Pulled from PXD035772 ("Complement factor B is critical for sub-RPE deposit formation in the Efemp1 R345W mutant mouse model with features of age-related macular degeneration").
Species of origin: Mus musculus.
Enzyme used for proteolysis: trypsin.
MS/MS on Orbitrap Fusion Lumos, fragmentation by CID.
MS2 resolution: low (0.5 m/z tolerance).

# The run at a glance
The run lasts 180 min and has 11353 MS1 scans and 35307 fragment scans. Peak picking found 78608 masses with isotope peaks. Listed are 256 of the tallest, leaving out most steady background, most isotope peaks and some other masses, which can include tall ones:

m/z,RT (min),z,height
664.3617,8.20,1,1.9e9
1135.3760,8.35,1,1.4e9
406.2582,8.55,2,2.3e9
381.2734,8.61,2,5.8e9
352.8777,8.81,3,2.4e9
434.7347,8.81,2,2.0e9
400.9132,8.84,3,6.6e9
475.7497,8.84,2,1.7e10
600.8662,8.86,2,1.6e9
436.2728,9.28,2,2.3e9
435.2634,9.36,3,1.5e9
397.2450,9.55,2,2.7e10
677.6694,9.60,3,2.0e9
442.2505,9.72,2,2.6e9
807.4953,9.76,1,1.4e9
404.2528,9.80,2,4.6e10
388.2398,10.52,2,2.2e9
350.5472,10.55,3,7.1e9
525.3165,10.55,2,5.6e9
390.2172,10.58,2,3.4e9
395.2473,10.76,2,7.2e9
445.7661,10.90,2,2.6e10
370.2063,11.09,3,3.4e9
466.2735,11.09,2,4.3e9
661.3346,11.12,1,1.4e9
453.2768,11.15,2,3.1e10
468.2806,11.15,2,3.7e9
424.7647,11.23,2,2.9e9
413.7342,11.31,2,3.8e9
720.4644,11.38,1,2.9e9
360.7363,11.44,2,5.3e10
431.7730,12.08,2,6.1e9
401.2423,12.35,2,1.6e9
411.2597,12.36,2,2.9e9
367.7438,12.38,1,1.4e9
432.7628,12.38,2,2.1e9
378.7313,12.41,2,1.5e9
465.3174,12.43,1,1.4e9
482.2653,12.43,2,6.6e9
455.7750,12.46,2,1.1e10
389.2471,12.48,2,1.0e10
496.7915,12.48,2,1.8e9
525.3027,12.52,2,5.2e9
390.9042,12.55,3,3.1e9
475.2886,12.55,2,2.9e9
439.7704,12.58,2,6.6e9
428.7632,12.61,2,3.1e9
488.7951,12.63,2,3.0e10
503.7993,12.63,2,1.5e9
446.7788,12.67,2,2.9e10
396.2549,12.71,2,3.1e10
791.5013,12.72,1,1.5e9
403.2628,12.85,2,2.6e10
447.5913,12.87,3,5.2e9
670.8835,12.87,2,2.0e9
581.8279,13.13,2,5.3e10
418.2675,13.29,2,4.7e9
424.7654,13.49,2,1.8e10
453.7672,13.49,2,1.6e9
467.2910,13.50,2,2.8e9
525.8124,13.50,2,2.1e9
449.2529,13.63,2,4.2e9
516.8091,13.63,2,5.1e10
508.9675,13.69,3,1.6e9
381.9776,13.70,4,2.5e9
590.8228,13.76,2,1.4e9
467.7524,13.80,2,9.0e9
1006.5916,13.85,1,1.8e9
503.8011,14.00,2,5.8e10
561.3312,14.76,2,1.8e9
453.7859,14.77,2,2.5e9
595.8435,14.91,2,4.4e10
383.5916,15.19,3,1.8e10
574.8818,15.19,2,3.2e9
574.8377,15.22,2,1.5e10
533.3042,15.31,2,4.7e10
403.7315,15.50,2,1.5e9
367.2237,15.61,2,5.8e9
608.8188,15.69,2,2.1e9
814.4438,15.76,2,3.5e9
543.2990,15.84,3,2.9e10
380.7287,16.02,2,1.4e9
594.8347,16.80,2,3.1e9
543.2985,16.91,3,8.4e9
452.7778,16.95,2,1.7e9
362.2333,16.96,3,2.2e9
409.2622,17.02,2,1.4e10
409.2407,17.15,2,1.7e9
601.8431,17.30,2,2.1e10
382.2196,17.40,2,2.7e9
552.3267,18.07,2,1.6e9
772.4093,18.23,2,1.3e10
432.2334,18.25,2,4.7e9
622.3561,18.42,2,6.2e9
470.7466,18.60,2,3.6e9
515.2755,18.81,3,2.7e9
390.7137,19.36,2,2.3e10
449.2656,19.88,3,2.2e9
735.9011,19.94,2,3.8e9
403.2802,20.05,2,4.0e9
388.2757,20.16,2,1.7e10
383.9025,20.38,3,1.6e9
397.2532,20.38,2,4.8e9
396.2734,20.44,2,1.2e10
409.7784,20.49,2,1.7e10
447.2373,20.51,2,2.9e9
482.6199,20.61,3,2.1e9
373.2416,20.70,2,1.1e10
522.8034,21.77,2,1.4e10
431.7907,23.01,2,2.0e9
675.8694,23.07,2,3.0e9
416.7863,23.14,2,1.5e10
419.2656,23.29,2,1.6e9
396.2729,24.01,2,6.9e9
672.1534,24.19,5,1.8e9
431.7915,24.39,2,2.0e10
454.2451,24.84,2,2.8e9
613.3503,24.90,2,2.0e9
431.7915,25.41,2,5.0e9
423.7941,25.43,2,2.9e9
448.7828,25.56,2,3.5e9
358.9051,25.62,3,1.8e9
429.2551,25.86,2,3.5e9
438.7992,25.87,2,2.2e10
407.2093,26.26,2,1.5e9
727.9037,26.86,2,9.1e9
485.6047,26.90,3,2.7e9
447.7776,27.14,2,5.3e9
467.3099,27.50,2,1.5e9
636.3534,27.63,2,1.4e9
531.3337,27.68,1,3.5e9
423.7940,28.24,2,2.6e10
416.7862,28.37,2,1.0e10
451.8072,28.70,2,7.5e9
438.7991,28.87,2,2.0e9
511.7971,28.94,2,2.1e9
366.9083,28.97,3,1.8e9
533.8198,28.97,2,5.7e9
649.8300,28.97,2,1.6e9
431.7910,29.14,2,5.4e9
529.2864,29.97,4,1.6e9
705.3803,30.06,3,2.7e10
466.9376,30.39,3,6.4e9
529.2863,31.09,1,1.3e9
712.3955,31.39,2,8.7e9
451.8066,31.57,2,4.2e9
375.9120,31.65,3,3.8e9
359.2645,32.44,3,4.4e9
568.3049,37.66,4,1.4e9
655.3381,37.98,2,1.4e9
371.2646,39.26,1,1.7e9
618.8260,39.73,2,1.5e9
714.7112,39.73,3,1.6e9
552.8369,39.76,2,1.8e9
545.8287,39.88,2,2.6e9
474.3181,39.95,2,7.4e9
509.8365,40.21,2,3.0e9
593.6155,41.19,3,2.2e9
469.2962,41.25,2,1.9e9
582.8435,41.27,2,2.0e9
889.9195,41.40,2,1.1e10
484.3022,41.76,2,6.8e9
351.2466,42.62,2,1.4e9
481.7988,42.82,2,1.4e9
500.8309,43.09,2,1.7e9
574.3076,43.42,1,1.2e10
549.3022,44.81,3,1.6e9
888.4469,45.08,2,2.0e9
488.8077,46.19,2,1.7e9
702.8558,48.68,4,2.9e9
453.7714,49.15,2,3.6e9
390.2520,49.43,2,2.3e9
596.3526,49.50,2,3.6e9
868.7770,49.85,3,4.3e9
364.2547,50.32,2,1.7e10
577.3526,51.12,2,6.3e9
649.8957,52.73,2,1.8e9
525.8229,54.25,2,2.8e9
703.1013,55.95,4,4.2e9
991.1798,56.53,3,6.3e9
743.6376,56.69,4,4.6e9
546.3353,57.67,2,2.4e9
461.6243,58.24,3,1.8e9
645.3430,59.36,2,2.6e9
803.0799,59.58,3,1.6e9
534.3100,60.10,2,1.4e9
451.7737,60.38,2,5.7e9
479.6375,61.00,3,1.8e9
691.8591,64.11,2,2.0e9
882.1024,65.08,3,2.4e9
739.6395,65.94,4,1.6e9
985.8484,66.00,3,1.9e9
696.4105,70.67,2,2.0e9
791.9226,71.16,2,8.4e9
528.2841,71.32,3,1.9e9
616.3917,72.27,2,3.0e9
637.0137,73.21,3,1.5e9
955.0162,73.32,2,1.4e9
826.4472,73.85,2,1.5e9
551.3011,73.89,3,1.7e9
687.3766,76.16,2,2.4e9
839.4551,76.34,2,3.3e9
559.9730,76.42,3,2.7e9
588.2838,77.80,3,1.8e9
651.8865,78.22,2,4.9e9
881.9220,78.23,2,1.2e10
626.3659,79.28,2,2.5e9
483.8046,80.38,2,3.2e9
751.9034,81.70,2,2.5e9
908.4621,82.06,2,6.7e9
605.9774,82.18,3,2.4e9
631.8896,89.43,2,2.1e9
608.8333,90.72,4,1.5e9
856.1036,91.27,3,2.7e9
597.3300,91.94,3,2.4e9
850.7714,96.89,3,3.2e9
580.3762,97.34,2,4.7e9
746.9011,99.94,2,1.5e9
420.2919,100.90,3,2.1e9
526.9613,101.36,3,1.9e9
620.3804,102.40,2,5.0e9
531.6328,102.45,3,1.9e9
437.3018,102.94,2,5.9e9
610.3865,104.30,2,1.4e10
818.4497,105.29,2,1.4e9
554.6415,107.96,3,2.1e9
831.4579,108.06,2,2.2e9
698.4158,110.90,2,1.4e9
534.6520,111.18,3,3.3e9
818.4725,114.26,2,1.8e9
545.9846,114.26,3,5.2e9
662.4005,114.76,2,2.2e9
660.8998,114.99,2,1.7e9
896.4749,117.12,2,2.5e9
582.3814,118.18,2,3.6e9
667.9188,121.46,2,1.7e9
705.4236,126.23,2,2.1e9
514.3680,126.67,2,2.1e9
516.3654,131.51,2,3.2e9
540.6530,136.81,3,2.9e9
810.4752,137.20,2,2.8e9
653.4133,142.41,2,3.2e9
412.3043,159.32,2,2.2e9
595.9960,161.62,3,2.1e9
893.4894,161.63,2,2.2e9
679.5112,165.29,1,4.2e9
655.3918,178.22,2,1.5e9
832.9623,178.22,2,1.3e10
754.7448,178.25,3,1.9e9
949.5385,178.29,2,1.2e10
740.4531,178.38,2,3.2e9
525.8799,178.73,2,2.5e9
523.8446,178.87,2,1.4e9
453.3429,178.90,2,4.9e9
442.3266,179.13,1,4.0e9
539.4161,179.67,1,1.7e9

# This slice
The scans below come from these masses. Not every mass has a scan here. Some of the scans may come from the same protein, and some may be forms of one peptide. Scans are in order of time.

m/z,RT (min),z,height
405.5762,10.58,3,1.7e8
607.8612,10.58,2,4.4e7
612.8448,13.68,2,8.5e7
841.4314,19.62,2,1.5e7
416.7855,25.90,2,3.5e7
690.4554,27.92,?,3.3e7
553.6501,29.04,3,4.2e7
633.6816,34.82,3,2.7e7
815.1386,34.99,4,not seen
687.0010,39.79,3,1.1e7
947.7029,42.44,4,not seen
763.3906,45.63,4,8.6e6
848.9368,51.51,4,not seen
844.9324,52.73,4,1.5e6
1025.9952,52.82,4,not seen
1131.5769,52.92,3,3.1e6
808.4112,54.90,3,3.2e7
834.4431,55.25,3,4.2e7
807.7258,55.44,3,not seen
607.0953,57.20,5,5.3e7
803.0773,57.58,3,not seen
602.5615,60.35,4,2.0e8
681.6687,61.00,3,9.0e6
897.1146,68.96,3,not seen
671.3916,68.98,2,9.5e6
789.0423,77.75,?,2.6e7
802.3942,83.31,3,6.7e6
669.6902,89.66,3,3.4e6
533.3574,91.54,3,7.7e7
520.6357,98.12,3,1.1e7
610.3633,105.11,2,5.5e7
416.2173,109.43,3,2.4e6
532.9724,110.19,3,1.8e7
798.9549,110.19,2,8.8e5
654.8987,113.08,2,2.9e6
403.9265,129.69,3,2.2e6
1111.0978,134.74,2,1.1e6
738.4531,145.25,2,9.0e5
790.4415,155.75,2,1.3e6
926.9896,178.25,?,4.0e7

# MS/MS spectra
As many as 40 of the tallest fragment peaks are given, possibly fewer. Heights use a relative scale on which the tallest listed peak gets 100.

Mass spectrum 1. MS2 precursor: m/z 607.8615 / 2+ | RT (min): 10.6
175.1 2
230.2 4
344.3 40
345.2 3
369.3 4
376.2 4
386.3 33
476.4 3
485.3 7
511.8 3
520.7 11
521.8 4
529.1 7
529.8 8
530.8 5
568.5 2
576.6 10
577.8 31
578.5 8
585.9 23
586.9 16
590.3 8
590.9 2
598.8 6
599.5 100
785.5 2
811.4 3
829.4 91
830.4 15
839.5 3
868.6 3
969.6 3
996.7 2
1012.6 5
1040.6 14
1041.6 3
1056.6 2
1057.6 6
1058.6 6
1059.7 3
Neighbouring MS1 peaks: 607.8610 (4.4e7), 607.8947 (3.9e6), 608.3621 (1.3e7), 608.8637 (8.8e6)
Suggested sequence: [+229.1629]-RPAAATATAR - 98%
Annotation: y1 = 175.1 | b1 = 386.3 | b9^2 = 520.7 | y6 = 590.3 | precursor-H2O^2 = 598.8 | y9-H2O = 811.4 | y9 = 829.4 | y9 isotope = 830.4 | b7 = 868.6 | b8 = 969.6 | a9 = 1012.6 | b9 = 1040.6 | b9 isotope = 1041.6

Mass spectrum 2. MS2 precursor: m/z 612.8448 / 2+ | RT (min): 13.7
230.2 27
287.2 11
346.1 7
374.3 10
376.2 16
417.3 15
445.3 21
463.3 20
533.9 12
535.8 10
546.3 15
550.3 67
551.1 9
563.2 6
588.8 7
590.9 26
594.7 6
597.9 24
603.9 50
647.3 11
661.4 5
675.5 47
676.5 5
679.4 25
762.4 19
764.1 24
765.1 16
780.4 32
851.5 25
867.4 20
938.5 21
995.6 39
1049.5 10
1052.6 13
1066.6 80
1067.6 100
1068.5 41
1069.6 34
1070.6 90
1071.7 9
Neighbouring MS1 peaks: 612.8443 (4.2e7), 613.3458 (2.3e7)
Suggested sequence: [+229.1629]-GSATESSK[+229.1629] - 99%
Annotation: b1 = 287.2 | b2 = 374.3 | y1 = 376.2 | a3 = 417.3 | b3 = 445.3 | y2 = 463.3 | b4 = 546.3 | y3 = 550.3 | y3 isotope = 551.1 | precursor-H2O^2 = 603.9 | y4-H2O = 661.4 | b5 = 675.5 | b5 isotope = 676.5 | y4 = 679.4 | b6 = 762.4 | y5 = 780.4 | y6 = 851.5 | y7 = 938.5

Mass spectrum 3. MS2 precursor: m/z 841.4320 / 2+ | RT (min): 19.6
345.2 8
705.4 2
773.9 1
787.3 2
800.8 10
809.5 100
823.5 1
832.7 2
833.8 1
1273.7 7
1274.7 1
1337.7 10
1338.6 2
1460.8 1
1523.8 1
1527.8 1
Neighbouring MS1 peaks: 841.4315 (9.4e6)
Suggested sequence: [+229.1629]-N[+0.9840]NM[+15.9949]QSGVNNTK[+229.1629] - 40%
Annotation: b1 = 345.2 | y4 = 705.4 | y10 = 1337.7 | y10 isotope = 1338.6

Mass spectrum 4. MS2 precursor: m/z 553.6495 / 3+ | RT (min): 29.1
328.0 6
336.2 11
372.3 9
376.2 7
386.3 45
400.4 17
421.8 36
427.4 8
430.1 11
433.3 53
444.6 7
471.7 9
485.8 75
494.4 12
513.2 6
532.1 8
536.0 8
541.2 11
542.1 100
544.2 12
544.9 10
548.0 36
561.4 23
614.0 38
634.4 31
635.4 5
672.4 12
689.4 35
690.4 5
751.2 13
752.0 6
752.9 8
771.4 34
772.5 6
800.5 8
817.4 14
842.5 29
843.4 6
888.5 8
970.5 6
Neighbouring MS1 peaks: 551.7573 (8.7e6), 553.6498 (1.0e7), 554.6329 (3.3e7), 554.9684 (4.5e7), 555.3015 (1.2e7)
Suggested sequence: [+229.1629]-LYQHAQQQGK[+229.1629] - 99%
Annotation: y1 = 376.2 | b4^2 = 386.3 | b5^2 = 421.8 | y2 = 433.3 | b6^2 = 485.8 | y7^2 = 513.2 | y3-NH3 = 544.2 | precursor-H2O^3 = 548.0 | y3 = 561.4 | b8^2 = 614.0 | b3 = 634.4 | b3 isotope = 635.4 | y4-NH3 = 672.4 | y4 = 689.4 | y4 isotope = 690.4 | b4 = 771.4 | b4 isotope = 772.5 | y5-NH3 = 800.5 | y5 = 817.4 | b5 = 842.5 | b5 isotope = 843.4 | y6 = 888.5 | b6 = 970.5

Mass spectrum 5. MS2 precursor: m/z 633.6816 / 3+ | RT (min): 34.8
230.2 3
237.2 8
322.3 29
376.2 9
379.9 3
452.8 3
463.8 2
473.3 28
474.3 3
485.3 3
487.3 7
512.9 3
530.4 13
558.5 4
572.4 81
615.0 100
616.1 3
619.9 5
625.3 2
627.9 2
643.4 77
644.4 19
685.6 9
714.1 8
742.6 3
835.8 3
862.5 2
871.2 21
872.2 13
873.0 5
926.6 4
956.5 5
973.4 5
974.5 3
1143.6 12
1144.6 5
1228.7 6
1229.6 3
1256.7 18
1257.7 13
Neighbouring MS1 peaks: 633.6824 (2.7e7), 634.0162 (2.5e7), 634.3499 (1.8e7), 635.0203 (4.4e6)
Suggested sequence: [+229.1629]-GERGEAGSP[+15.9949]GIP[+15.9949]GPK[+229.1629] - 70%
Annotation: y2^2 = 237.2 | y4^2 = 322.3 | y1 = 376.2 | b5^2 = 379.9 | y7^2 = 463.8 | y2 = 473.3 | y2 isotope = 474.3 | b8^2 = 487.3 | y3 = 530.4 | b10^2 or b3 = 572.4 | b11-H2O^2 = 619.9 | y4-H2O = 625.3 | y4 = 643.4 | y4 isotope = 644.4 | b12^2 = 685.6 | b13^2 = 714.1 | y13^2 = 742.6 | y7 = 926.6 | b8-NH3 = 956.5 | b8 = 973.4 | b8 isotope = 974.5 | b10 = 1143.6 | b10 isotope = 1144.6 | b11 = 1256.7 | b11 isotope = 1257.7

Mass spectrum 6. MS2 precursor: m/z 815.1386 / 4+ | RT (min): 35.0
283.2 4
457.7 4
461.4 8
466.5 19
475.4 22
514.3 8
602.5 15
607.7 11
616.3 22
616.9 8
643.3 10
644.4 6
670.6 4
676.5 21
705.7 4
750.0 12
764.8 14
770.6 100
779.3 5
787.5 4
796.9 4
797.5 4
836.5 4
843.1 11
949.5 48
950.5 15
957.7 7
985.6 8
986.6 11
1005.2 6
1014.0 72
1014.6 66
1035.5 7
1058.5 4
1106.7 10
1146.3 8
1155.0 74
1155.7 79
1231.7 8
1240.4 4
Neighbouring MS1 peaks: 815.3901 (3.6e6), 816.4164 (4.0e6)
Suggested sequence: [+229.1629]-GPP[+15.9949]GPQGLPGQP[+15.9949]GTAGEP[+15.9949]GRDGNP[+15.9949]GSDGQPGR - 20%; alternatively [+229.1629]-GPP[+15.9949]GPQGLPGQP[+15.9949]GTAGEPGRDGNP[+15.9949]GSDGQP[+15.9949]GR - 10%
These differ only in where the modification sits.
Annotation under the best match: b8^2 = 475.4 | y5 = 514.3 | b11^2 = 616.3 | y21^3 = 676.5 | y15^2 = 750.0 | y24^3 = 770.6 | b6 = 779.3 | b15^2 = 787.5 | b7 = 836.5 | y17^2 = 843.1 | b8 = 949.5 | b8 isotope = 950.5 | y20^2 = 957.7 | y21^2 = 1014.0 | y23^2 = 1106.7 | y24-H2O^2 = 1146.3 | y24^2 = 1155.0 | b11 = 1231.7 | y26^2 = 1240.4

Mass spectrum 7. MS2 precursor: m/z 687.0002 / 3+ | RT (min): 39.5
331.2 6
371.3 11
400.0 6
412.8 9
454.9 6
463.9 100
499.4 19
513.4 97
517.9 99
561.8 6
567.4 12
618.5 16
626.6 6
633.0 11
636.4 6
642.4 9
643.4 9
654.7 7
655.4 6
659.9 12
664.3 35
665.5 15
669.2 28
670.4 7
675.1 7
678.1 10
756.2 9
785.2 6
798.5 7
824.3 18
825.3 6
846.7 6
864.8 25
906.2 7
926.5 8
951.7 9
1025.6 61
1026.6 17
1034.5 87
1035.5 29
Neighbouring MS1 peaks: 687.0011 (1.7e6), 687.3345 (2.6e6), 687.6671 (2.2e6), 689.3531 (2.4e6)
Suggested sequence: [+229.1629]-HSQSEQVPLC[+57.0215]PTGM[+15.9949]SR - 99%
Annotation: b5^2 = 400.0 | y7^2 = 412.8 | b6^2 = 463.9 | b7^2 = 513.4 | y9^2 = 517.9 | b8^2 = 561.8 | y10^2 or y5 = 567.4 | b9^2 = 618.5 | y6 = 664.3 | y6 isotope = 665.5 | b5 = 798.5 | y7 = 824.3 | y7 isotope = 825.3 | b6 = 926.5 | b7 = 1025.6 | b7 isotope = 1026.6 | y9 = 1034.5 | y9 isotope = 1035.5

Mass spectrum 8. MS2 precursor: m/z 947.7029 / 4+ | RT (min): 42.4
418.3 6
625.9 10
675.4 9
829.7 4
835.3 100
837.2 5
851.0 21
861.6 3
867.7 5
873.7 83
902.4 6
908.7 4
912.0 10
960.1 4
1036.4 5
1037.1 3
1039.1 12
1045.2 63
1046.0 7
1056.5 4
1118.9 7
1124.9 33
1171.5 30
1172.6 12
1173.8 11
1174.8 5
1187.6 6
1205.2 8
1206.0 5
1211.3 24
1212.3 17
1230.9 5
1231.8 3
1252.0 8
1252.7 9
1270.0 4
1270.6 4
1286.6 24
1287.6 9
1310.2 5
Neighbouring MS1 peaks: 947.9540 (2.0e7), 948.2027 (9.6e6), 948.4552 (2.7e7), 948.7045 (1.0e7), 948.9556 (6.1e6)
Suggested sequence: [+229.1629]-GMP[+15.9949]GSP[+15.9949]GGPGNDGK[+229.1629]P[+15.9949]GPP[+15.9949]GSQGESGRP[+15.9949]GPP[+15.9949]GPSGPR - 35%
Annotation: b2 = 418.3 | y13^2 = 625.9 | b5 = 675.4 | y24^3 = 835.3 | y25^3 = 873.7 | b8 = 902.4 | y20^2 = 960.1 | y22^2 = 1045.2 | b10 = 1056.5 | y24^2 = 1252.0

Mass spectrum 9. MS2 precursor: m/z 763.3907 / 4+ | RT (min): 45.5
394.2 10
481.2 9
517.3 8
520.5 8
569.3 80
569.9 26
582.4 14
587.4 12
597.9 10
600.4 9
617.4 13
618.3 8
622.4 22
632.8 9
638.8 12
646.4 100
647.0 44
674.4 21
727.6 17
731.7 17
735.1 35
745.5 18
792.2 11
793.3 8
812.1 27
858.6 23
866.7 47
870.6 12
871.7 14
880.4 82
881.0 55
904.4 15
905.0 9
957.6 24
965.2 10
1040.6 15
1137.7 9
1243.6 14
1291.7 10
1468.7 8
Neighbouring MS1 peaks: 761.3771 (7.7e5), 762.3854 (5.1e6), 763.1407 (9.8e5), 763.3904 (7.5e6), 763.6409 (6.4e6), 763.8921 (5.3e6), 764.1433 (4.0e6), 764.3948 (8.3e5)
Suggested sequence: [+229.1629]-GDRGENGSP[+15.9949]GAPGAPGHPGPP[+15.9949]GPVGPSGK[+229.1629] - 35%
Annotation: y3 = 520.5 | y10^2 = 569.3 | y4-NH3 = 600.4 | y4 = 617.4 | b11^2 = 622.4 | b19^3 = 638.8 | y20^3 or y12^2 = 646.4 | y5 = 674.4 | b14^2 = 735.1 | y15^2 = 792.2 | b16^2 = 812.1 | b6 = 858.6 | y7 = 870.6 | b17^2 = 880.4 | y18^2 = 904.4 | b19^2 = 957.6 | y9 = 1040.6 | y10 = 1137.7 | b11 = 1243.6 | y12 = 1291.7 | b14 = 1468.7

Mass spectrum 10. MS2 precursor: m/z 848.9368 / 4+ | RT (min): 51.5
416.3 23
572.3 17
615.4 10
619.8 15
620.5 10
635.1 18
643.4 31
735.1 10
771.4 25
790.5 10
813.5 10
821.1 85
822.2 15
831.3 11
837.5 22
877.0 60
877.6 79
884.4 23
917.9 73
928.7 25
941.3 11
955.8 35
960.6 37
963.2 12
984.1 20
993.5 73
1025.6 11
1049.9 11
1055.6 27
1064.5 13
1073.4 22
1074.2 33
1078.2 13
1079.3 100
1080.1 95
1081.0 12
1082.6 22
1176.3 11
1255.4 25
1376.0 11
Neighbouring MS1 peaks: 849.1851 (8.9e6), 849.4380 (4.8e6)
Suggested sequence: [+229.1629]-GEVGAP[+15.9949]GAP[+15.9949]GGK[+229.1629]GDSGAP[+15.9949]GERGPP[+15.9949]GTAGIP[+15.9949]GAR - 70%
Annotation: b2 or y4 = 416.3 | b4 = 572.3 | a5 = 615.4 | y13^2 = 619.8 | b5 = 643.4 | b12^2 = 735.1 | b21^3 = 771.4 | b22^3 = 790.5 | b7 = 813.5 | b14^2 = 821.1 | y25^3 = 837.5 | y19^2 = 877.0 | b8 = 884.4 | y28^3 = 917.9 | b17^2 = 928.7 | y29^3 = 941.3 | b28^3 = 955.8 | y30^3 = 960.6 | y21^2 = 963.2 | y31^3 or b29^3 = 993.5 | y11 = 1025.6 | b31^3 = 1049.9 | y12-H2O = 1064.5 | b20^2 = 1078.2 | y12 = 1082.6 | y25^2 = 1255.4 | y28^2 = 1376.0

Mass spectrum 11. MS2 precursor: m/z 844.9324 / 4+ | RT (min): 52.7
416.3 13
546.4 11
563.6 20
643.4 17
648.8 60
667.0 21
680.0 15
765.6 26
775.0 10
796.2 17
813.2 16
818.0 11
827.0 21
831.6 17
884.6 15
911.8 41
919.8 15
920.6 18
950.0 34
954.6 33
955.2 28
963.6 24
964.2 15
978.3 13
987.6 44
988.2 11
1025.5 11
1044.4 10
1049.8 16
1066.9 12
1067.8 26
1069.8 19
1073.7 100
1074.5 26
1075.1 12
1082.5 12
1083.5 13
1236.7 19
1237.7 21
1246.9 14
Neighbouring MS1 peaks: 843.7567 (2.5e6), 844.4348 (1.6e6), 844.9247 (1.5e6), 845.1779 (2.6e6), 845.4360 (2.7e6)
Suggested sequence: [+229.1629]-GEVGAP[+15.9949]GAPGGK[+229.1629]GDSGAP[+15.9949]GERGPP[+15.9949]GTAGIP[+15.9949]GAR - 20%; alternatively [+229.1629]-GEVGAP[+15.9949]GAP[+15.9949]GGK[+229.1629]GDSGAPGERGPP[+15.9949]GTAGIP[+15.9949]GAR - 10%
These differ only in where the modification sits.
Annotation under the best match: y4 or b2 = 416.3 | b5 = 643.4 | b14^2 or b7 = 813.2 | b8 = 884.6 | b17^2 = 920.6 | y31^3 or b29^3 = 988.2 | y11 = 1025.5 | y12 = 1082.5

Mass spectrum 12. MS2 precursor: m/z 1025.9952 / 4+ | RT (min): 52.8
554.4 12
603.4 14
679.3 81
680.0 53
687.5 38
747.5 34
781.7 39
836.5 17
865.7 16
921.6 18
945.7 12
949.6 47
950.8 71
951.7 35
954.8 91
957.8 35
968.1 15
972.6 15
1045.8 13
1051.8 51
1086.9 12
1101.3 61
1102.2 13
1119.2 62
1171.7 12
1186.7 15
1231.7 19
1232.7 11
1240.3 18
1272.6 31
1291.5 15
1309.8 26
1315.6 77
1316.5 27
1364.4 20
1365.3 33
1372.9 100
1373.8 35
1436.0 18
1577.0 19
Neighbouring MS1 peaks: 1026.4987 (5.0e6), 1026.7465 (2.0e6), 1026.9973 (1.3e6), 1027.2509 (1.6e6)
Suggested sequence: [+229.1629]-GPP[+15.9949]GPQGLPGQP[+15.9949]GTAGEP[+15.9949]GRDGNPGSDGQP[+15.9949]GRDGSP[+15.9949]GGK[+229.1629] - 15%; alternatively [+229.1629]-GPP[+15.9949]GPQGLPGQP[+15.9949]GTAGEP[+15.9949]GRDGNP[+15.9949]GSDGQPGRDGSP[+15.9949]GGK[+229.1629] - 10%
These differ only in where the modification sits.
Annotation under the best match: b4 = 554.4 | y4 = 603.4 | y12^2 = 687.5 | y6 = 747.5 | y22^3 = 781.7 | b7 = 836.5 | y16^2 = 865.7 | a8 = 921.6 | b8 = 949.6 | y28^3 = 957.8 | y31^3 = 1051.8 | y20^2 = 1086.9 | b21^2 = 1101.3 | b33^3 = 1119.2 | y22^2 = 1171.7 | b23^2 = 1186.7 | b11 = 1231.7 | b11 isotope = 1232.7 | y37^3 = 1240.3 | y38^3 = 1272.6 | y12 = 1373.8 | y28^2 = 1436.0 | y31^2 = 1577.0

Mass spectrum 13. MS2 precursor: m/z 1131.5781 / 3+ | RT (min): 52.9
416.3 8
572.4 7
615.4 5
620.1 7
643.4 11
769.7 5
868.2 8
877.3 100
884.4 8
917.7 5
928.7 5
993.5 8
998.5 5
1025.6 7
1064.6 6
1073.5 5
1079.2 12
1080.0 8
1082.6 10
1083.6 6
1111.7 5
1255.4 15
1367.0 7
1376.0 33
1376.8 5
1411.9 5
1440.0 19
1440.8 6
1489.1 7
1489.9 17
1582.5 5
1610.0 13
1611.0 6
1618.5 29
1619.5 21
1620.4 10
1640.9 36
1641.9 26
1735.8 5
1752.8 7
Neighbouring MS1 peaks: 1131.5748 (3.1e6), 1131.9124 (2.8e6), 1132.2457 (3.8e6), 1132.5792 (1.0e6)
Suggested sequence: not identified

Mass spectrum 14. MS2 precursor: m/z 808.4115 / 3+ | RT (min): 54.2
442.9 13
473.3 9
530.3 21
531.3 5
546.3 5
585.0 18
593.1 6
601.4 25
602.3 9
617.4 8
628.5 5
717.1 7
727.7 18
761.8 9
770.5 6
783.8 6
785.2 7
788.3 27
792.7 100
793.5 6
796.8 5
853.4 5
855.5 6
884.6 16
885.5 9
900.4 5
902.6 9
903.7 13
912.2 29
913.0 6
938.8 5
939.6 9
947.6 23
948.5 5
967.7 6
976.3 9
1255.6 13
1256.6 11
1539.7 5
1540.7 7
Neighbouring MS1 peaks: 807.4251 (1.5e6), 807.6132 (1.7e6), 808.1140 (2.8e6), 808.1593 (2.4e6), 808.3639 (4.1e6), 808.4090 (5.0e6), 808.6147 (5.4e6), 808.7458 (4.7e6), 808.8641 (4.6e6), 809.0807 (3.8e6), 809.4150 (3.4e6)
Suggested sequence: [+229.1629]-DGPP[+15.9949]GP[+15.9949]AGNSGSP[+15.9949]GNP[+15.9949]GIAGPK[+229.1629] - 25%; alternatively [+229.1629]-DGP[+15.9949]P[+15.9949]GPAGNSGSP[+15.9949]GNP[+15.9949]GIAGPK[+229.1629] - 15%
These differ only in where the modification sits.
Annotation under the best match: y7^2 = 442.9 | y2 = 473.3 | y3 = 530.3 | y3 isotope = 531.3 | b11^2 or y10^2 = 585.0 | y4 = 601.4 | y4 isotope = 602.3 | b15-H2O^2 or b15-NH3^2 = 761.8 | b15^2 = 770.5 | b7 = 853.4 | b17^2 = 855.5 | y7 = 884.6 | y7 isotope = 885.5 | b18^2 = 912.2 | b19^2 = 947.6 | b20^2 = 976.3 | b12 or y11 = 1255.6 | b15 = 1539.7

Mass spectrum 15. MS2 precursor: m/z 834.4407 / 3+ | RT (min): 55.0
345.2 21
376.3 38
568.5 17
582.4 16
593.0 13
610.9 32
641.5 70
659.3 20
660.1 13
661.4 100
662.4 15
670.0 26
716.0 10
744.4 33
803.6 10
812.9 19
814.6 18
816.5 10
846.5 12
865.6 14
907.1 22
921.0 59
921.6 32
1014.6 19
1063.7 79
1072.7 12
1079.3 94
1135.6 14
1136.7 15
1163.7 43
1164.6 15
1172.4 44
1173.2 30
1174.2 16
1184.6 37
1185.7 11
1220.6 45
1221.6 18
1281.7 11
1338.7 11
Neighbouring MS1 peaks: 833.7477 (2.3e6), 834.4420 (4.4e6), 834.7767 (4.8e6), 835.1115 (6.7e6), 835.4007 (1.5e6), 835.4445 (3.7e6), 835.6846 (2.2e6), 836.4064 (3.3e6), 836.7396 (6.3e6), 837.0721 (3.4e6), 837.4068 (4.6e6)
Suggested sequence: [+229.1629]-DGPRGP[+15.9949]AGPIGPP[+15.9949]GPAGQP[+15.9949]GDK[+229.1629] - 15%; alternatively [+229.1629]-DGP[+15.9949]RGPAGPIGPP[+15.9949]GPAGQP[+15.9949]GDK[+229.1629] - 15%; alternatively [+229.1629]-DGPRGPAGP[+15.9949]IGPP[+15.9949]GPAGQP[+15.9949]GDK[+229.1629] - 5%
These differ only in where the modification sits.
Annotation under the best match: b1 = 345.2 | y1 = 376.3 | b10^2 = 582.4 | y10^2 = 593.0 | b11^2 = 610.9 | y11^2 = 641.5 | b12^2 = 659.3 | y4 = 661.4 | y4 isotope = 662.4 | y12^2 = 670.0 | b13^2 = 716.0 | b14^2 = 744.4 | y15^2 = 803.6 | y6 = 846.5 | b18^2 = 921.0 | y8 = 1014.6 | b21^2 = 1063.7 | y21^2 = 1079.3 | a10 = 1135.6 | b10 = 1163.7 | b10 isotope = 1164.6 | y10 = 1184.6 | y10 isotope = 1185.7 | b11 = 1220.6 | b11 isotope = 1221.6 | y11 = 1281.7 | y12 = 1338.7

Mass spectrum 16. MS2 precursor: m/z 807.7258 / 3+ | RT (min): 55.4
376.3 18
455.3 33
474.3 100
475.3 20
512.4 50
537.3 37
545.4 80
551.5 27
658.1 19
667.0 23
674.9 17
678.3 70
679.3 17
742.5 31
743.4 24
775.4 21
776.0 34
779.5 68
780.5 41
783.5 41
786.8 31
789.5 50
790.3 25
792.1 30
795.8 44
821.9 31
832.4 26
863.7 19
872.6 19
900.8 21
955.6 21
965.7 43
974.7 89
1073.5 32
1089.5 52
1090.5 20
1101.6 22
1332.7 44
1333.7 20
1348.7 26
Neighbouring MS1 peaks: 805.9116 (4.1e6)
Suggested sequence: [+229.1629]-GPAGPP[+15.9949]GPPGASGSP[+15.9949]GLQGM[+15.9949]P[+15.9949]GER - 30%
Annotation: b3 = 455.3 | y4 = 474.3 | y4 isotope = 475.3 | b4 = 512.4 | y10^2 = 545.4 | b11^2 = 551.5 | b14-H2O^2 = 658.1 | b14^2 = 667.0 | y6 = 678.3 | y6 isotope = 679.3 | b7 = 779.5 | b7 isotope = 780.5 | y17^2 = 821.9 | b18-H2O^2 = 863.7 | b18^2 = 872.6 | b19^2 = 900.8 | y20^2 or b9-H2O = 955.6 | b20-H2O^2 = 965.7 | b20^2 = 974.7 | y10 = 1089.5 | y10 isotope = 1090.5 | b11 = 1101.6 | b14 = 1332.7 | b14 isotope = 1333.7

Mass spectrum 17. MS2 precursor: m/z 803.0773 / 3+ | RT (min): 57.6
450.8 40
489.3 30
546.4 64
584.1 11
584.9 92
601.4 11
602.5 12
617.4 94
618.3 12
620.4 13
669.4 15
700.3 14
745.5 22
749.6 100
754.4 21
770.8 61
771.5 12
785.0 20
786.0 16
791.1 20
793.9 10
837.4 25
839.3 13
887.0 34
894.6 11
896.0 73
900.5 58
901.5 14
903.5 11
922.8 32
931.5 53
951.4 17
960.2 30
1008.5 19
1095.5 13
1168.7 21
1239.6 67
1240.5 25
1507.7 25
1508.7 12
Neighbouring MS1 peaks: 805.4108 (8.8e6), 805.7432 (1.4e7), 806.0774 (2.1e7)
Suggested sequence: [+229.1629]-DGPP[+15.9949]GPAGNSGSPGNP[+15.9949]GIAGP[+15.9949]K[+229.1629] - 35%
Annotation: y7^2 = 450.8 | y2 = 489.3 | y3 = 546.4 | y10^2 = 584.9 | y4 = 617.4 | y4 isotope = 618.3 | b12^2 = 620.4 | b5 = 669.4 | y13^2 = 700.3 | b15-H2O^2 = 745.5 | b15^2 = 754.4 | b7 = 837.4 | b17^2 = 839.3 | b18-H2O^2 = 887.0 | b8 = 894.6 | b18^2 = 896.0 | y7 = 900.5 | y7 isotope = 901.5 | b19^2 = 931.5 | b20^2 = 960.2 | b9 = 1008.5 | b10 = 1095.5 | y10 = 1168.7 | b12 = 1239.6 | b12 isotope = 1240.5 | b15 = 1507.7 | b15 isotope = 1508.7

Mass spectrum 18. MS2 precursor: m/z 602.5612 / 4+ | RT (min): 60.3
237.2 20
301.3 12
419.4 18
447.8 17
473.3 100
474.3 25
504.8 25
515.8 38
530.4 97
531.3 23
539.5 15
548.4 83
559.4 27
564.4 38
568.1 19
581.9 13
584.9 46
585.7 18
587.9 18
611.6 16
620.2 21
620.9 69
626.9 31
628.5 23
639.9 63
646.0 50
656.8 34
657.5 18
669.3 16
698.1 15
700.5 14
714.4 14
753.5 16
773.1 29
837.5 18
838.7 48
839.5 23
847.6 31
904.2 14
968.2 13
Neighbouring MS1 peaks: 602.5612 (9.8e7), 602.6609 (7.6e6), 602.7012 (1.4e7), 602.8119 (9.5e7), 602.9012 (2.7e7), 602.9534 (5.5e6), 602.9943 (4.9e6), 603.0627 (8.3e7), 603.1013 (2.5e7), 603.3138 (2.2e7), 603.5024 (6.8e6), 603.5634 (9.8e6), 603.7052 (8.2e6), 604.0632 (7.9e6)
Suggested sequence: [+229.1629]-DGPP[+15.9949]GPAGNSGSP[+15.9949]GNP[+15.9949]GIAGPK[+229.1629] - 35%
Annotation: y2^2 = 237.2 | y4^2 = 301.3 | y2 = 473.3 | y2 isotope = 474.3 | y3 = 530.4 | y3 isotope = 531.3 | b11-H2O^2 = 568.1 | y10^2 = 584.9 | b12-H2O^2 = 611.6 | b12^2 = 620.2 | y11^2 = 628.5 | y12^2 = 656.8 | b5 = 669.3 | y13^2 = 700.5 | y5 = 714.4 | y6-H2O or b15-H2O^2 = 753.5 | b7 = 837.5 | b17-H2O^2 = 838.7 | b17^2 = 847.6 | b18^2 = 904.2 | b20^2 = 968.2

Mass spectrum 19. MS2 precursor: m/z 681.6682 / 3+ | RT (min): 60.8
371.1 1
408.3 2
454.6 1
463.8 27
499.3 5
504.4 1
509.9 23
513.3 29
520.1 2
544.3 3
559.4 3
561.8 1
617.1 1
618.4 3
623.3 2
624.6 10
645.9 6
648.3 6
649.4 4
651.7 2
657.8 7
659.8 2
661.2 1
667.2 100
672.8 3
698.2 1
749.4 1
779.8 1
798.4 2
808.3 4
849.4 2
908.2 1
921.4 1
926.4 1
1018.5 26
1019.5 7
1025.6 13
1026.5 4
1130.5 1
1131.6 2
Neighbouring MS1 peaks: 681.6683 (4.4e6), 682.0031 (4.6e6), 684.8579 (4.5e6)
Compared with scan 7, the neutral mass is about 16.00 Da lighter. Shared peaks include that scan's b6^2, b7, b7^2 and b9^2. Moved by the same mass, divided by the ion's charge: scan 7's y6 to 648.3, y7 to 808.3, y9 to 1018.5, y9^2 to 509.9.
Suggested sequence: [+229.1629]-HSQSEQVPLC[+57.0215]PTGMSR - 90%
Annotation: b6^2 = 463.8 | y9^2 = 509.9 | b7^2 = 513.3 | y10^2 = 559.4 | b9^2 = 618.4 | y6 = 648.3 | y7 = 808.3 | y9 = 1018.5 | y9 isotope = 1019.5 | b7 = 1025.6 | b7 isotope = 1026.5

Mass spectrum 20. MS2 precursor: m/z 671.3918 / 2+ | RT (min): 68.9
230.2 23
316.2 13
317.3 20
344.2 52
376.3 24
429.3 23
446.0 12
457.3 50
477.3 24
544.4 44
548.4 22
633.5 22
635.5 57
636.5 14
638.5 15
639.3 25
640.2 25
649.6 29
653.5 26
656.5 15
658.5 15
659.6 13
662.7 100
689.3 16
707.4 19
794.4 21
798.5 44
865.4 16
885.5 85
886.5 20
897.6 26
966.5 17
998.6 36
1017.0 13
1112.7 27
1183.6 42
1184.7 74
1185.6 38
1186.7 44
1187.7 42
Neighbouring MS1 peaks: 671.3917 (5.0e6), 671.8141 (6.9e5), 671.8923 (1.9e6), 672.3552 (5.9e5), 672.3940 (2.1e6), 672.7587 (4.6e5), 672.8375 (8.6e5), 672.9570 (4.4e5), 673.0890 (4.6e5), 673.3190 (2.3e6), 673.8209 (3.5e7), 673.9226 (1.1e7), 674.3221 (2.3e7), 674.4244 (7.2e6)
Suggested sequence: [+229.1629]-NLSYSATK[+229.1629] - 99%
Annotation: a1 = 316.2 | b1 = 344.2 | y1 = 376.3 | a2 = 429.3 | b2 = 457.3 | y2 = 477.3 | b3 = 544.4 | y3 = 548.4 | y4 = 635.5 | y4 isotope = 636.5 | precursor-H2O^2 = 662.7 | b4-H2O = 689.3 | b4 = 707.4 | b5 = 794.4 | y5 = 798.5 | b6 = 865.4 | y6 = 885.5 | y6 isotope = 886.5 | b7 = 966.5 | y7 = 998.6

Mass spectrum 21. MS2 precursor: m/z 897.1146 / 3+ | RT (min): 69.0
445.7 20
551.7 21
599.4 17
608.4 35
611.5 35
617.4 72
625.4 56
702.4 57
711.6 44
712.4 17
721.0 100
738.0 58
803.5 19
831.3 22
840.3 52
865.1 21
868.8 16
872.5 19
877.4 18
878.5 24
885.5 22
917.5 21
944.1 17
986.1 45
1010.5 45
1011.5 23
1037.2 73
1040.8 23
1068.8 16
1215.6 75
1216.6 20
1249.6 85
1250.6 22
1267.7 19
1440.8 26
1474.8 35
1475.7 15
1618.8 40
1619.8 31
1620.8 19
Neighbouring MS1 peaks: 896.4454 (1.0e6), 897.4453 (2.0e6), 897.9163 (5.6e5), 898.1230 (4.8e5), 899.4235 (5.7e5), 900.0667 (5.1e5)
Suggested sequence: [+229.1629]-GEHGPP[+15.9949]GPAGFPGAP[+15.9949]GQNGEP[+15.9949]GAK[+229.1629] - 35%
Annotation: b10^2 or y9^2 = 551.7 | y4-H2O = 599.4 | y10^2 = 608.4 | y4 = 617.4 | b11^2 = 625.4 | b13^2 = 702.4 | y13-NH3^2 or y13-H2O^2 = 712.4 | y13^2 = 721.0 | b14^2 = 738.0 | y6 = 803.5 | b7 = 877.4 | y7 = 917.5 | b18^2 = 944.1 | b20^2 = 1037.2 | y20^2 = 1040.8 | y10 = 1215.6 | y10 isotope = 1216.6 | b11 = 1249.6 | b11 isotope = 1250.6 | y13 = 1440.8 | b14 = 1474.8 | b14 isotope = 1475.7

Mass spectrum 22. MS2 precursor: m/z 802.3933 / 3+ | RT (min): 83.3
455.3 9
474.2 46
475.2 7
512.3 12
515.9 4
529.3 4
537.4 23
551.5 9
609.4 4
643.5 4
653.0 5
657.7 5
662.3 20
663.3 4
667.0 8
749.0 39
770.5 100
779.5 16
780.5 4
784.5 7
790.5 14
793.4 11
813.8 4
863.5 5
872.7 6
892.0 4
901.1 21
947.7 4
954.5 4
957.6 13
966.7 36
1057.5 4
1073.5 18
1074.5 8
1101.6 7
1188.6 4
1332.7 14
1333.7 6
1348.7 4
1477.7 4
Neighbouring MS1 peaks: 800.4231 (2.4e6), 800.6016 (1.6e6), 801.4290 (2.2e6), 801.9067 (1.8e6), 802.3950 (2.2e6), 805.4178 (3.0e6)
Suggested sequence: [+229.1629]-GPAGPP[+15.9949]GPPGASGSP[+15.9949]GLQGMP[+15.9949]GER - 35%
Annotation: b3 = 455.3 | y4 = 474.2 | y4 isotope = 475.2 | b4 = 512.3 | y10^2 = 537.4 | b11^2 = 551.5 | y13^2 = 653.0 | y6 = 662.3 | y6 isotope = 663.3 | b14^2 = 667.0 | b7 = 779.5 | b7 isotope = 780.5 | y7 = 790.5 | y17^2 = 813.8 | b18-H2O^2 = 863.5 | b18^2 = 872.7 | b19-H2O^2 = 892.0 | b19^2 = 901.1 | y20^2 = 947.7 | b20-H2O^2 = 957.6 | b20^2 = 966.7 | y10 = 1073.5 | y10 isotope = 1074.5 | b11 = 1101.6 | b12 = 1188.6 | b14 = 1332.7 | b14 isotope = 1333.7

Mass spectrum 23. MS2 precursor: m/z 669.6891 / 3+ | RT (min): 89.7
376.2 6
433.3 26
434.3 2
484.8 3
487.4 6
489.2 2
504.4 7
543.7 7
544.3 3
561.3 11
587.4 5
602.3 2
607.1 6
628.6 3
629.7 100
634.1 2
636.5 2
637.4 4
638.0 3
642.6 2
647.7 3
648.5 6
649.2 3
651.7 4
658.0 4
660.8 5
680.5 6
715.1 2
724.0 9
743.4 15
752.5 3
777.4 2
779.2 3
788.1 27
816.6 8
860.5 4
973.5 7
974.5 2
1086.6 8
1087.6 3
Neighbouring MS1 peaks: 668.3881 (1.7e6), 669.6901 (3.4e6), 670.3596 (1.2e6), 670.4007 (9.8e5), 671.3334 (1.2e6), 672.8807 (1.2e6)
Suggested sequence: [+229.1629]-ENQC[+57.0215]VIISGESGAGK[+229.1629] - 99%
Annotation: y1 = 376.2 | y2 = 433.3 | y2 isotope = 434.3 | y3 = 504.4 | y4 = 561.3 | b8^2 = 587.4 | y5 = 648.5 | b10^2 = 680.5 | b11^2 = 724.0 | b12-H2O^2 or b4-H2O = 743.4 | b12^2 = 752.5 | y6 = 777.4 | b13^2 = 788.1 | b14^2 = 816.6 | b5 = 860.5 | b6 = 973.5 | b6 isotope = 974.5 | b7 = 1086.6 | b7 isotope = 1087.6

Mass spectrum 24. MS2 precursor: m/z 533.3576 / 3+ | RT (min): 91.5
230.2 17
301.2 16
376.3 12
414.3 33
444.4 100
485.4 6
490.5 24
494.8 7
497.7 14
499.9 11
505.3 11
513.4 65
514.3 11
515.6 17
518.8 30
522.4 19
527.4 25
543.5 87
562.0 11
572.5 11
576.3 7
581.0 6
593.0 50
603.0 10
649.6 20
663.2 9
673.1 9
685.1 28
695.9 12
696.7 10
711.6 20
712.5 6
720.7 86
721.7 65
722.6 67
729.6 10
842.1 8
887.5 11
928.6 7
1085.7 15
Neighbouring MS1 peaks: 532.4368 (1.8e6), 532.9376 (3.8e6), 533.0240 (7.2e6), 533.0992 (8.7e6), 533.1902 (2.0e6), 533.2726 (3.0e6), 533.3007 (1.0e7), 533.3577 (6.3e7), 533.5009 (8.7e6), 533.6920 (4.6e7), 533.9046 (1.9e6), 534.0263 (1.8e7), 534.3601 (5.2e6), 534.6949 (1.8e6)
Suggested sequence: [+229.1629]-ALVPTPGK[+229.1629]K[+229.1629] - 99%
Annotation: b1 = 301.2 | y1 = 376.3 | b2 = 414.3 | y4^2 = 444.4 | a3 = 485.4 | y5^2 = 494.8 | b3 = 513.4 | b3 isotope = 514.3 | precursor-H2O^3 = 527.4 | y6^2 = 543.5 | y7^2 = 593.0 | b8-H2O^2 = 603.0 | y8^2 = 649.6 | b5 = 711.6 | b5 isotope = 712.5 | y4 = 887.5 | y6 = 1085.7

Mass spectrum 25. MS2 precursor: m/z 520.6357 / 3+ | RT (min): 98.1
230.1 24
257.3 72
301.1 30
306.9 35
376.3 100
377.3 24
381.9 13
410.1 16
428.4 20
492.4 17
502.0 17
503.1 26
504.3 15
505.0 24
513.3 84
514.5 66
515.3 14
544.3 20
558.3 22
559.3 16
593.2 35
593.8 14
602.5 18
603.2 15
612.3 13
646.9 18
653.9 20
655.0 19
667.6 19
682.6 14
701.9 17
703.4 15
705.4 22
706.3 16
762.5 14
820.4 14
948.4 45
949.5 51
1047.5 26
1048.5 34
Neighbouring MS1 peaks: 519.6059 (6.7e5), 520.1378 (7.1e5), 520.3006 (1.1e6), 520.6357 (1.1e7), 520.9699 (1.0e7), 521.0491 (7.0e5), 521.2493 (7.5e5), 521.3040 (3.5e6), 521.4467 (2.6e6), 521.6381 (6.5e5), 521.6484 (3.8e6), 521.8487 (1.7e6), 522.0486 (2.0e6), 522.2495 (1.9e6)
Suggested sequence: [+229.1629]-GGTLFGGEVHK[+229.1629] - 99%
Annotation: y2^2 = 257.3 | y3^2 = 306.9 | y1 = 376.3 | y1 isotope = 377.3 | b6^2 = 381.9 | b7^2 = 410.1 | y6^2 = 428.4 | y7^2 = 502.0 | y2 = 513.3 | b4 or y8^2 = 558.3 | b10^2 = 593.2 | y3 = 612.3 | b5 = 705.4 | b6 = 762.5 | b8 = 948.4 | b9 = 1047.5

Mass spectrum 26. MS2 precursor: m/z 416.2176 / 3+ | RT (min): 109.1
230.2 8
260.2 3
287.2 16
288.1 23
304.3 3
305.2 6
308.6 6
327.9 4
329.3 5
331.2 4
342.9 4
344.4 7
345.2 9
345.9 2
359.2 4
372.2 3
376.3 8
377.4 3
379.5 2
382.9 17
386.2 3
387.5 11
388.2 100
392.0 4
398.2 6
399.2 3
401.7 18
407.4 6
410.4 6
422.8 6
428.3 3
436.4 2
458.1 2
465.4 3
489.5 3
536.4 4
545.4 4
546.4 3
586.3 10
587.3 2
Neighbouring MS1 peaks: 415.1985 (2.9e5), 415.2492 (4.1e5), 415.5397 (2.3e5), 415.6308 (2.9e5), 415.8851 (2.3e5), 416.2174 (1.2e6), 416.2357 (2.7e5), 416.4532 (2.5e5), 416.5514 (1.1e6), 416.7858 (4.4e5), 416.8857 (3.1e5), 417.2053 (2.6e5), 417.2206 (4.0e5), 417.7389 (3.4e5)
Suggested sequence: not identified

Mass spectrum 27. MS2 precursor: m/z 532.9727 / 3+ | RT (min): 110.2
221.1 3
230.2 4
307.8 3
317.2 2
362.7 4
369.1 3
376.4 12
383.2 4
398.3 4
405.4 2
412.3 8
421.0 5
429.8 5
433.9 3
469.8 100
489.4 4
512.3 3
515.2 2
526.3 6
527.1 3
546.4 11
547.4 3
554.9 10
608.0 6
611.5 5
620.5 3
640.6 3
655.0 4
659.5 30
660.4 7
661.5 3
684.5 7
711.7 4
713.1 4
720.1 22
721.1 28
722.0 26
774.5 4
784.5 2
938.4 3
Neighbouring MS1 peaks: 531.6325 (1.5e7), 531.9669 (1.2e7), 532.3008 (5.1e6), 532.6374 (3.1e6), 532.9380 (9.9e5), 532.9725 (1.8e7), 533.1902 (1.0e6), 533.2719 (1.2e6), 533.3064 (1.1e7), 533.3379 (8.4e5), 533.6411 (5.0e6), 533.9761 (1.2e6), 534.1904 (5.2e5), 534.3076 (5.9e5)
Suggested sequence: [+229.1629]-TLTNDYNGLK[+229.1629] - 99%
Annotation: y1 = 376.4 | y5^2 = 412.3 | y2 = 489.4 | y3 = 546.4 | y3 isotope = 547.4 | b8^2 = 554.9 | b9^2 = 611.5 | b4 = 659.5 | b5 = 774.5

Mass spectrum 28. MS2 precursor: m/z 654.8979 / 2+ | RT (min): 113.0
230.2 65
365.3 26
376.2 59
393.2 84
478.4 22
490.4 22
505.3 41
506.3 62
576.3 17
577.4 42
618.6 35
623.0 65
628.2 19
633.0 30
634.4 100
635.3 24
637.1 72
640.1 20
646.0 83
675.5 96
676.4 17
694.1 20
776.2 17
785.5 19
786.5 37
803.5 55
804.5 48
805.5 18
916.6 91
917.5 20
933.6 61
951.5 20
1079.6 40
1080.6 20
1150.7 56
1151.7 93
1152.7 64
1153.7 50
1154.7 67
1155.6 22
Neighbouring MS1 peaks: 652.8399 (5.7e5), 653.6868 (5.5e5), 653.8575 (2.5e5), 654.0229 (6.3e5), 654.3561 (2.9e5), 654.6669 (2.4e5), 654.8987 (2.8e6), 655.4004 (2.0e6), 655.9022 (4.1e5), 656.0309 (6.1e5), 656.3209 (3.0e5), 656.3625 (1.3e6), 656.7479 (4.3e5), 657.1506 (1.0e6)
Suggested sequence: [+229.1629]-YIQGLEK[+229.1629] - 50%; alternatively [+229.1629]-YLQGLEK[+229.1629] - 50%
The sequence fits with Ile and with Leu.
Annotation under the best match: a1 = 365.3 | y1 = 376.2 | b1 = 393.2 | a2 = 478.4 | y2 = 505.3 | b2 = 506.3 | y3 = 618.6 | b3 = 634.4 | b3 isotope = 635.3 | precursor-H2O^2 = 646.0 | y4 = 675.5 | y4 isotope = 676.4 | y5-H2O = 785.5 | b5-H2O or y5-NH3 = 786.5 | y5 = 803.5 | y6 = 916.6 | y6 isotope = 917.5 | b6 = 933.6

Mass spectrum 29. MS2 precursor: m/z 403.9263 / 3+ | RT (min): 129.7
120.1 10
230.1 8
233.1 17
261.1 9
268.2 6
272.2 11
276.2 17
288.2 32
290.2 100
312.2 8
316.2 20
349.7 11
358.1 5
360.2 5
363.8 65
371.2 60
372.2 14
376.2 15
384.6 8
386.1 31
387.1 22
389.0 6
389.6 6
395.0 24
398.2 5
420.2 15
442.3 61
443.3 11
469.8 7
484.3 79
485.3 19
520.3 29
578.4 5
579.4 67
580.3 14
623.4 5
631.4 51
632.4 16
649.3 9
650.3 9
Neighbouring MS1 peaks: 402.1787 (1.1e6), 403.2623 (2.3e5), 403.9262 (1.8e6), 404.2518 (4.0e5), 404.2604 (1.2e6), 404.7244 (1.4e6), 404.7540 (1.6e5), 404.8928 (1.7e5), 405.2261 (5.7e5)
Suggested sequence: [+229.1629]-IVHFIVPR - 99%
Annotation: imm F = 120.1 | y2 = 272.2 | b3^2 or y7^3 = 290.2 | y5^2 = 316.2 | b4^2 = 363.8 | y3 = 371.2 | y3 isotope = 372.2 | y6^2 = 384.6 | precursor-H2O^3 = 398.2 | b5^2 = 420.2 | b2 = 442.3 | b2 isotope = 443.3 | b6^2 = 469.8 | y4 = 484.3 | y4 isotope = 485.3 | b3 = 579.4 | b3 isotope = 580.3 | y5 = 631.4 | y5 isotope = 632.4

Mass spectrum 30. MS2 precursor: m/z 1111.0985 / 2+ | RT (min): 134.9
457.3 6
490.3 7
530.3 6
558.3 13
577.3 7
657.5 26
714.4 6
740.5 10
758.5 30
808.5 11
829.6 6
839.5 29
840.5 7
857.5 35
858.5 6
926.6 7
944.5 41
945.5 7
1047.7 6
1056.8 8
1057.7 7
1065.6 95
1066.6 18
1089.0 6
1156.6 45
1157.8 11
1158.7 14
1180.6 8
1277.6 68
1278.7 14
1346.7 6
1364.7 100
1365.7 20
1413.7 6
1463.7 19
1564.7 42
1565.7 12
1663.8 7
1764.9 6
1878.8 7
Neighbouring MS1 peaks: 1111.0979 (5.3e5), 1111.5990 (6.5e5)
Suggested sequence: [+229.1629]-LNTVTVSPDGSLC[+57.0215]ASGGK[+229.1629] - 99%
Annotation: b2 = 457.3 | y3 = 490.3 | a3 = 530.3 | b3 = 558.3 | y4 = 577.3 | b4 = 657.5 | b5-H2O = 740.5 | b5 = 758.5 | y6 = 808.5 | a6 = 829.6 | b6-H2O = 839.5 | b6 = 857.5 | b6 isotope = 858.5 | b7-H2O = 926.6 | b7 = 944.5 | b7 isotope = 945.5 | y9-H2O = 1047.7 | y9 = 1065.6 | y9 isotope = 1066.6 | b9 = 1156.6 | b9 isotope = 1157.8 | y10 = 1180.6 | y11 = 1277.6 | y11 isotope = 1278.7 | y12-H2O = 1346.7 | y12 = 1364.7 | y12 isotope = 1365.7 | b12 = 1413.7 | y13 = 1463.7 | y14 = 1564.7 | y14 isotope = 1565.7 | y15 = 1663.8 | y16 = 1764.9 | y17 = 1878.8

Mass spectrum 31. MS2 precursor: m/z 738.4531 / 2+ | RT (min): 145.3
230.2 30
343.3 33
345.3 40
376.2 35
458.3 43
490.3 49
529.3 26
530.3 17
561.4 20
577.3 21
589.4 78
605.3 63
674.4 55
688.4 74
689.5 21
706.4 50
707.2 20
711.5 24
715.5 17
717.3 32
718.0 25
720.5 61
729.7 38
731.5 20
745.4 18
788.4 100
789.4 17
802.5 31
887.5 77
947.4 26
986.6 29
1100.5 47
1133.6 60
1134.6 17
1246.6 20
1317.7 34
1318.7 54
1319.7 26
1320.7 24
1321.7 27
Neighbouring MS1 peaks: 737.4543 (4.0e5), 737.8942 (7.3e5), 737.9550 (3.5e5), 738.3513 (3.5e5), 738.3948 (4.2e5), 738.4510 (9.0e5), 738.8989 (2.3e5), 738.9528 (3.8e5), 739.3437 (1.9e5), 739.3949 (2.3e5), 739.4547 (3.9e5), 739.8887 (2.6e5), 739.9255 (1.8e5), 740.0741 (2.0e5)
Suggested sequence: [+229.1629]-IFVVGGPGSGK[+229.1629] - 99%
Annotation: b1 = 343.3 | y1 = 376.2 | b2 = 490.3 | a3 = 561.4 | y4 = 577.3 | b3 = 589.4 | y5 = 674.4 | b4 = 688.4 | b4 isotope = 689.5 | precursor-H2O^2 = 729.7 | y6 = 731.5 | b5 = 745.4 | y7 = 788.4 | y7 isotope = 789.4 | b6 = 802.5 | y8 = 887.5 | y9 = 986.6 | b10 = 1100.5 | y10 = 1133.6 | y10 isotope = 1134.6

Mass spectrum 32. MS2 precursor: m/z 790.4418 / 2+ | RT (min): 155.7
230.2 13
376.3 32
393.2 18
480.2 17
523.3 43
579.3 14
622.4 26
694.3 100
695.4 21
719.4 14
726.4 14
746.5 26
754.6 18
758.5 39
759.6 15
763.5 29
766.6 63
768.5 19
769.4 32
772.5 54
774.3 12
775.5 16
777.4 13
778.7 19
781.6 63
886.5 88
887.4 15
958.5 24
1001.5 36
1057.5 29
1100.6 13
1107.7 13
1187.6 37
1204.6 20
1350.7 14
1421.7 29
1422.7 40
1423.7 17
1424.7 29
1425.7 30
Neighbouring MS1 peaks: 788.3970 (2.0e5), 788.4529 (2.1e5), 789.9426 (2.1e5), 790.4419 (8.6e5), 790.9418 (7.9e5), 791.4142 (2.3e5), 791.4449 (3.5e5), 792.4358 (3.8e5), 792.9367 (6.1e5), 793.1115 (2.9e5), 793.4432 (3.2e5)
Suggested sequence: [+229.1629]-YSVDTYVFK[+229.1629] - 99%
Annotation: y1 = 376.3 | b1 = 393.2 | b2 = 480.2 | y2 = 523.3 | b3 = 579.3 | y3 = 622.4 | b4 = 694.3 | b4 isotope = 695.4 | y4-NH3 = 768.5 | b5-H2O = 777.4 | precursor-H2O^2 = 781.6 | y5 = 886.5 | y5 isotope = 887.4 | b6 = 958.5 | y6 = 1001.5 | b7 = 1057.5 | y7 = 1100.6 | y8 = 1187.6 | b8 = 1204.6

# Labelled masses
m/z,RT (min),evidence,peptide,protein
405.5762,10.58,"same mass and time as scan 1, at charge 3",[+229.1629]-RPAAATATAR,Map4
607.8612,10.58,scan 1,[+229.1629]-RPAAATATAR,Map4
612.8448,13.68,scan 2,[+229.1629]-GSATESSK[+229.1629],Mpz
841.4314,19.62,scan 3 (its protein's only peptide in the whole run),[+229.1629]-N[+0.9840]NM[+15.9949]QSGVNNTK[+229.1629] (only a guess),"Ndufs4, if the peptide is right (rests on one peptide)"
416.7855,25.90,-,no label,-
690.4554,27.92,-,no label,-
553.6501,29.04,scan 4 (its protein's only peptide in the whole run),[+229.1629]-LYQHAQQQGK[+229.1629],Ltbp1 (rests on one peptide)
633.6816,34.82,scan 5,[+229.1629]-GERGEAGSP[+15.9949]GIP[+15.9949]GPK[+229.1629] (uncertain),"Col3a1, if the peptide is right"
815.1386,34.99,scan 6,[+229.1629]-GPP[+15.9949]GPQGLPGQP[+15.9949]GTAGEP[+15.9949]GRDGNP[+15.9949]GSDGQPGR (only a guess),"Col3a1, if the peptide is right"
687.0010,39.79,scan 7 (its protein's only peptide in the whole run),[+229.1629]-HSQSEQVPLC[+57.0215]PTGM[+15.9949]SR,Col4a6 (rests on one peptide)
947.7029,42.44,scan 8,[+229.1629]-GMP[+15.9949]GSP[+15.9949]GGPGNDGK[+229.1629]P[+15.9949]GPP[+15.9949]GSQGESGRP[+15.9949]GPP[+15.9949]GPSGPR (only a guess),"Col3a1, if the peptide is right"
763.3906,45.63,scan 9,[+229.1629]-GDRGENGSP[+15.9949]GAPGAPGHPGPP[+15.9949]GPVGPSGK[+229.1629] (only a guess),"Col3a1, if the peptide is right"
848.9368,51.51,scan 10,[+229.1629]-GEVGAP[+15.9949]GAP[+15.9949]GGK[+229.1629]GDSGAP[+15.9949]GERGPP[+15.9949]GTAGIP[+15.9949]GAR (uncertain),"Col3a1, if the peptide is right"
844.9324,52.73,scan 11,[+229.1629]-GEVGAP[+15.9949]GAPGGK[+229.1629]GDSGAP[+15.9949]GERGPP[+15.9949]GTAGIP[+15.9949]GAR (only a guess),"Col3a1, if the peptide is right"
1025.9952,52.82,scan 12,[+229.1629]-GPP[+15.9949]GPQGLPGQP[+15.9949]GTAGEP[+15.9949]GRDGNPGSDGQP[+15.9949]GRDGSP[+15.9949]GGK[+229.1629] (only a guess),"Col3a1, if the peptide is right"
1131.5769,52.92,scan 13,no label,-
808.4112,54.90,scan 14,[+229.1629]-DGPP[+15.9949]GP[+15.9949]AGNSGSP[+15.9949]GNP[+15.9949]GIAGPK[+229.1629] (only a guess),"Col3a1, if the peptide is right"
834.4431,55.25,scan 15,[+229.1629]-DGPRGP[+15.9949]AGPIGPP[+15.9949]GPAGQP[+15.9949]GDK[+229.1629] (only a guess),"Col3a1, if the peptide is right"
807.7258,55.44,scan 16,[+229.1629]-GPAGPP[+15.9949]GPPGASGSP[+15.9949]GLQGM[+15.9949]P[+15.9949]GER (only a guess),"Col3a1, if the peptide is right"
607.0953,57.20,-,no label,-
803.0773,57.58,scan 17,[+229.1629]-DGPP[+15.9949]GPAGNSGSPGNP[+15.9949]GIAGP[+15.9949]K[+229.1629] (only a guess),"Col3a1, if the peptide is right"
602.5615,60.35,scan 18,[+229.1629]-DGPP[+15.9949]GPAGNSGSP[+15.9949]GNP[+15.9949]GIAGPK[+229.1629] (only a guess),"Col3a1, if the peptide is right"
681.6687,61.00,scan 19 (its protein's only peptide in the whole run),[+229.1629]-HSQSEQVPLC[+57.0215]PTGMSR,Col4a6 (rests on one peptide)
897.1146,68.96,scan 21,[+229.1629]-GEHGPP[+15.9949]GPAGFPGAP[+15.9949]GQNGEP[+15.9949]GAK[+229.1629] (only a guess),"Col3a1, if the peptide is right"
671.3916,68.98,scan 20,[+229.1629]-NLSYSATK[+229.1629],Ncl
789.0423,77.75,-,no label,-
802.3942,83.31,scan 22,[+229.1629]-GPAGPP[+15.9949]GPPGASGSP[+15.9949]GLQGMP[+15.9949]GER (only a guess),"Col3a1, if the peptide is right"
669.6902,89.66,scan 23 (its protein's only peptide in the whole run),[+229.1629]-ENQC[+57.0215]VIISGESGAGK[+229.1629],Myo1f (or a close relative) (rests on one peptide)
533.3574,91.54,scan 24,[+229.1629]-ALVPTPGK[+229.1629]K[+229.1629],Ncl
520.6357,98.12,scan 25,[+229.1629]-GGTLFGGEVHK[+229.1629],Tmpo
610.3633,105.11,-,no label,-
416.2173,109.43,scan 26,no label,-
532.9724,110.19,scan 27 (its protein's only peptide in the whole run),[+229.1629]-TLTNDYNGLK[+229.1629],Kifc3 (rests on one peptide)
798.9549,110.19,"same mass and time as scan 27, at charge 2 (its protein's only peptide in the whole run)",[+229.1629]-TLTNDYNGLK[+229.1629],Kifc3 (rests on one peptide)
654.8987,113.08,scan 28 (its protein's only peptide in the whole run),[+229.1629]-YIQGLEK[+229.1629] (I or L uncertain),Rnf8 (or a close relative) (rests on one peptide)
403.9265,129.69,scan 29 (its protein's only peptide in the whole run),[+229.1629]-IVHFIVPR,Mtmr6 (rests on one peptide)
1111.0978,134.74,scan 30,[+229.1629]-LNTVTVSPDGSLC[+57.0215]ASGGK[+229.1629],Rack1
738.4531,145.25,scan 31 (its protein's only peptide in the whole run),[+229.1629]-IFVVGGPGSGK[+229.1629],Ak1 (rests on one peptide)
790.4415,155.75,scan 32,[+229.1629]-YSVDTYVFK[+229.1629],Uevld
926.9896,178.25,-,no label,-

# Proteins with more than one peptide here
- Scans 20 and 24: 2 peptides of Nucleolin (Ncl, P09405). These scans cover residues 117-125 and 493-500 of its 707 residues.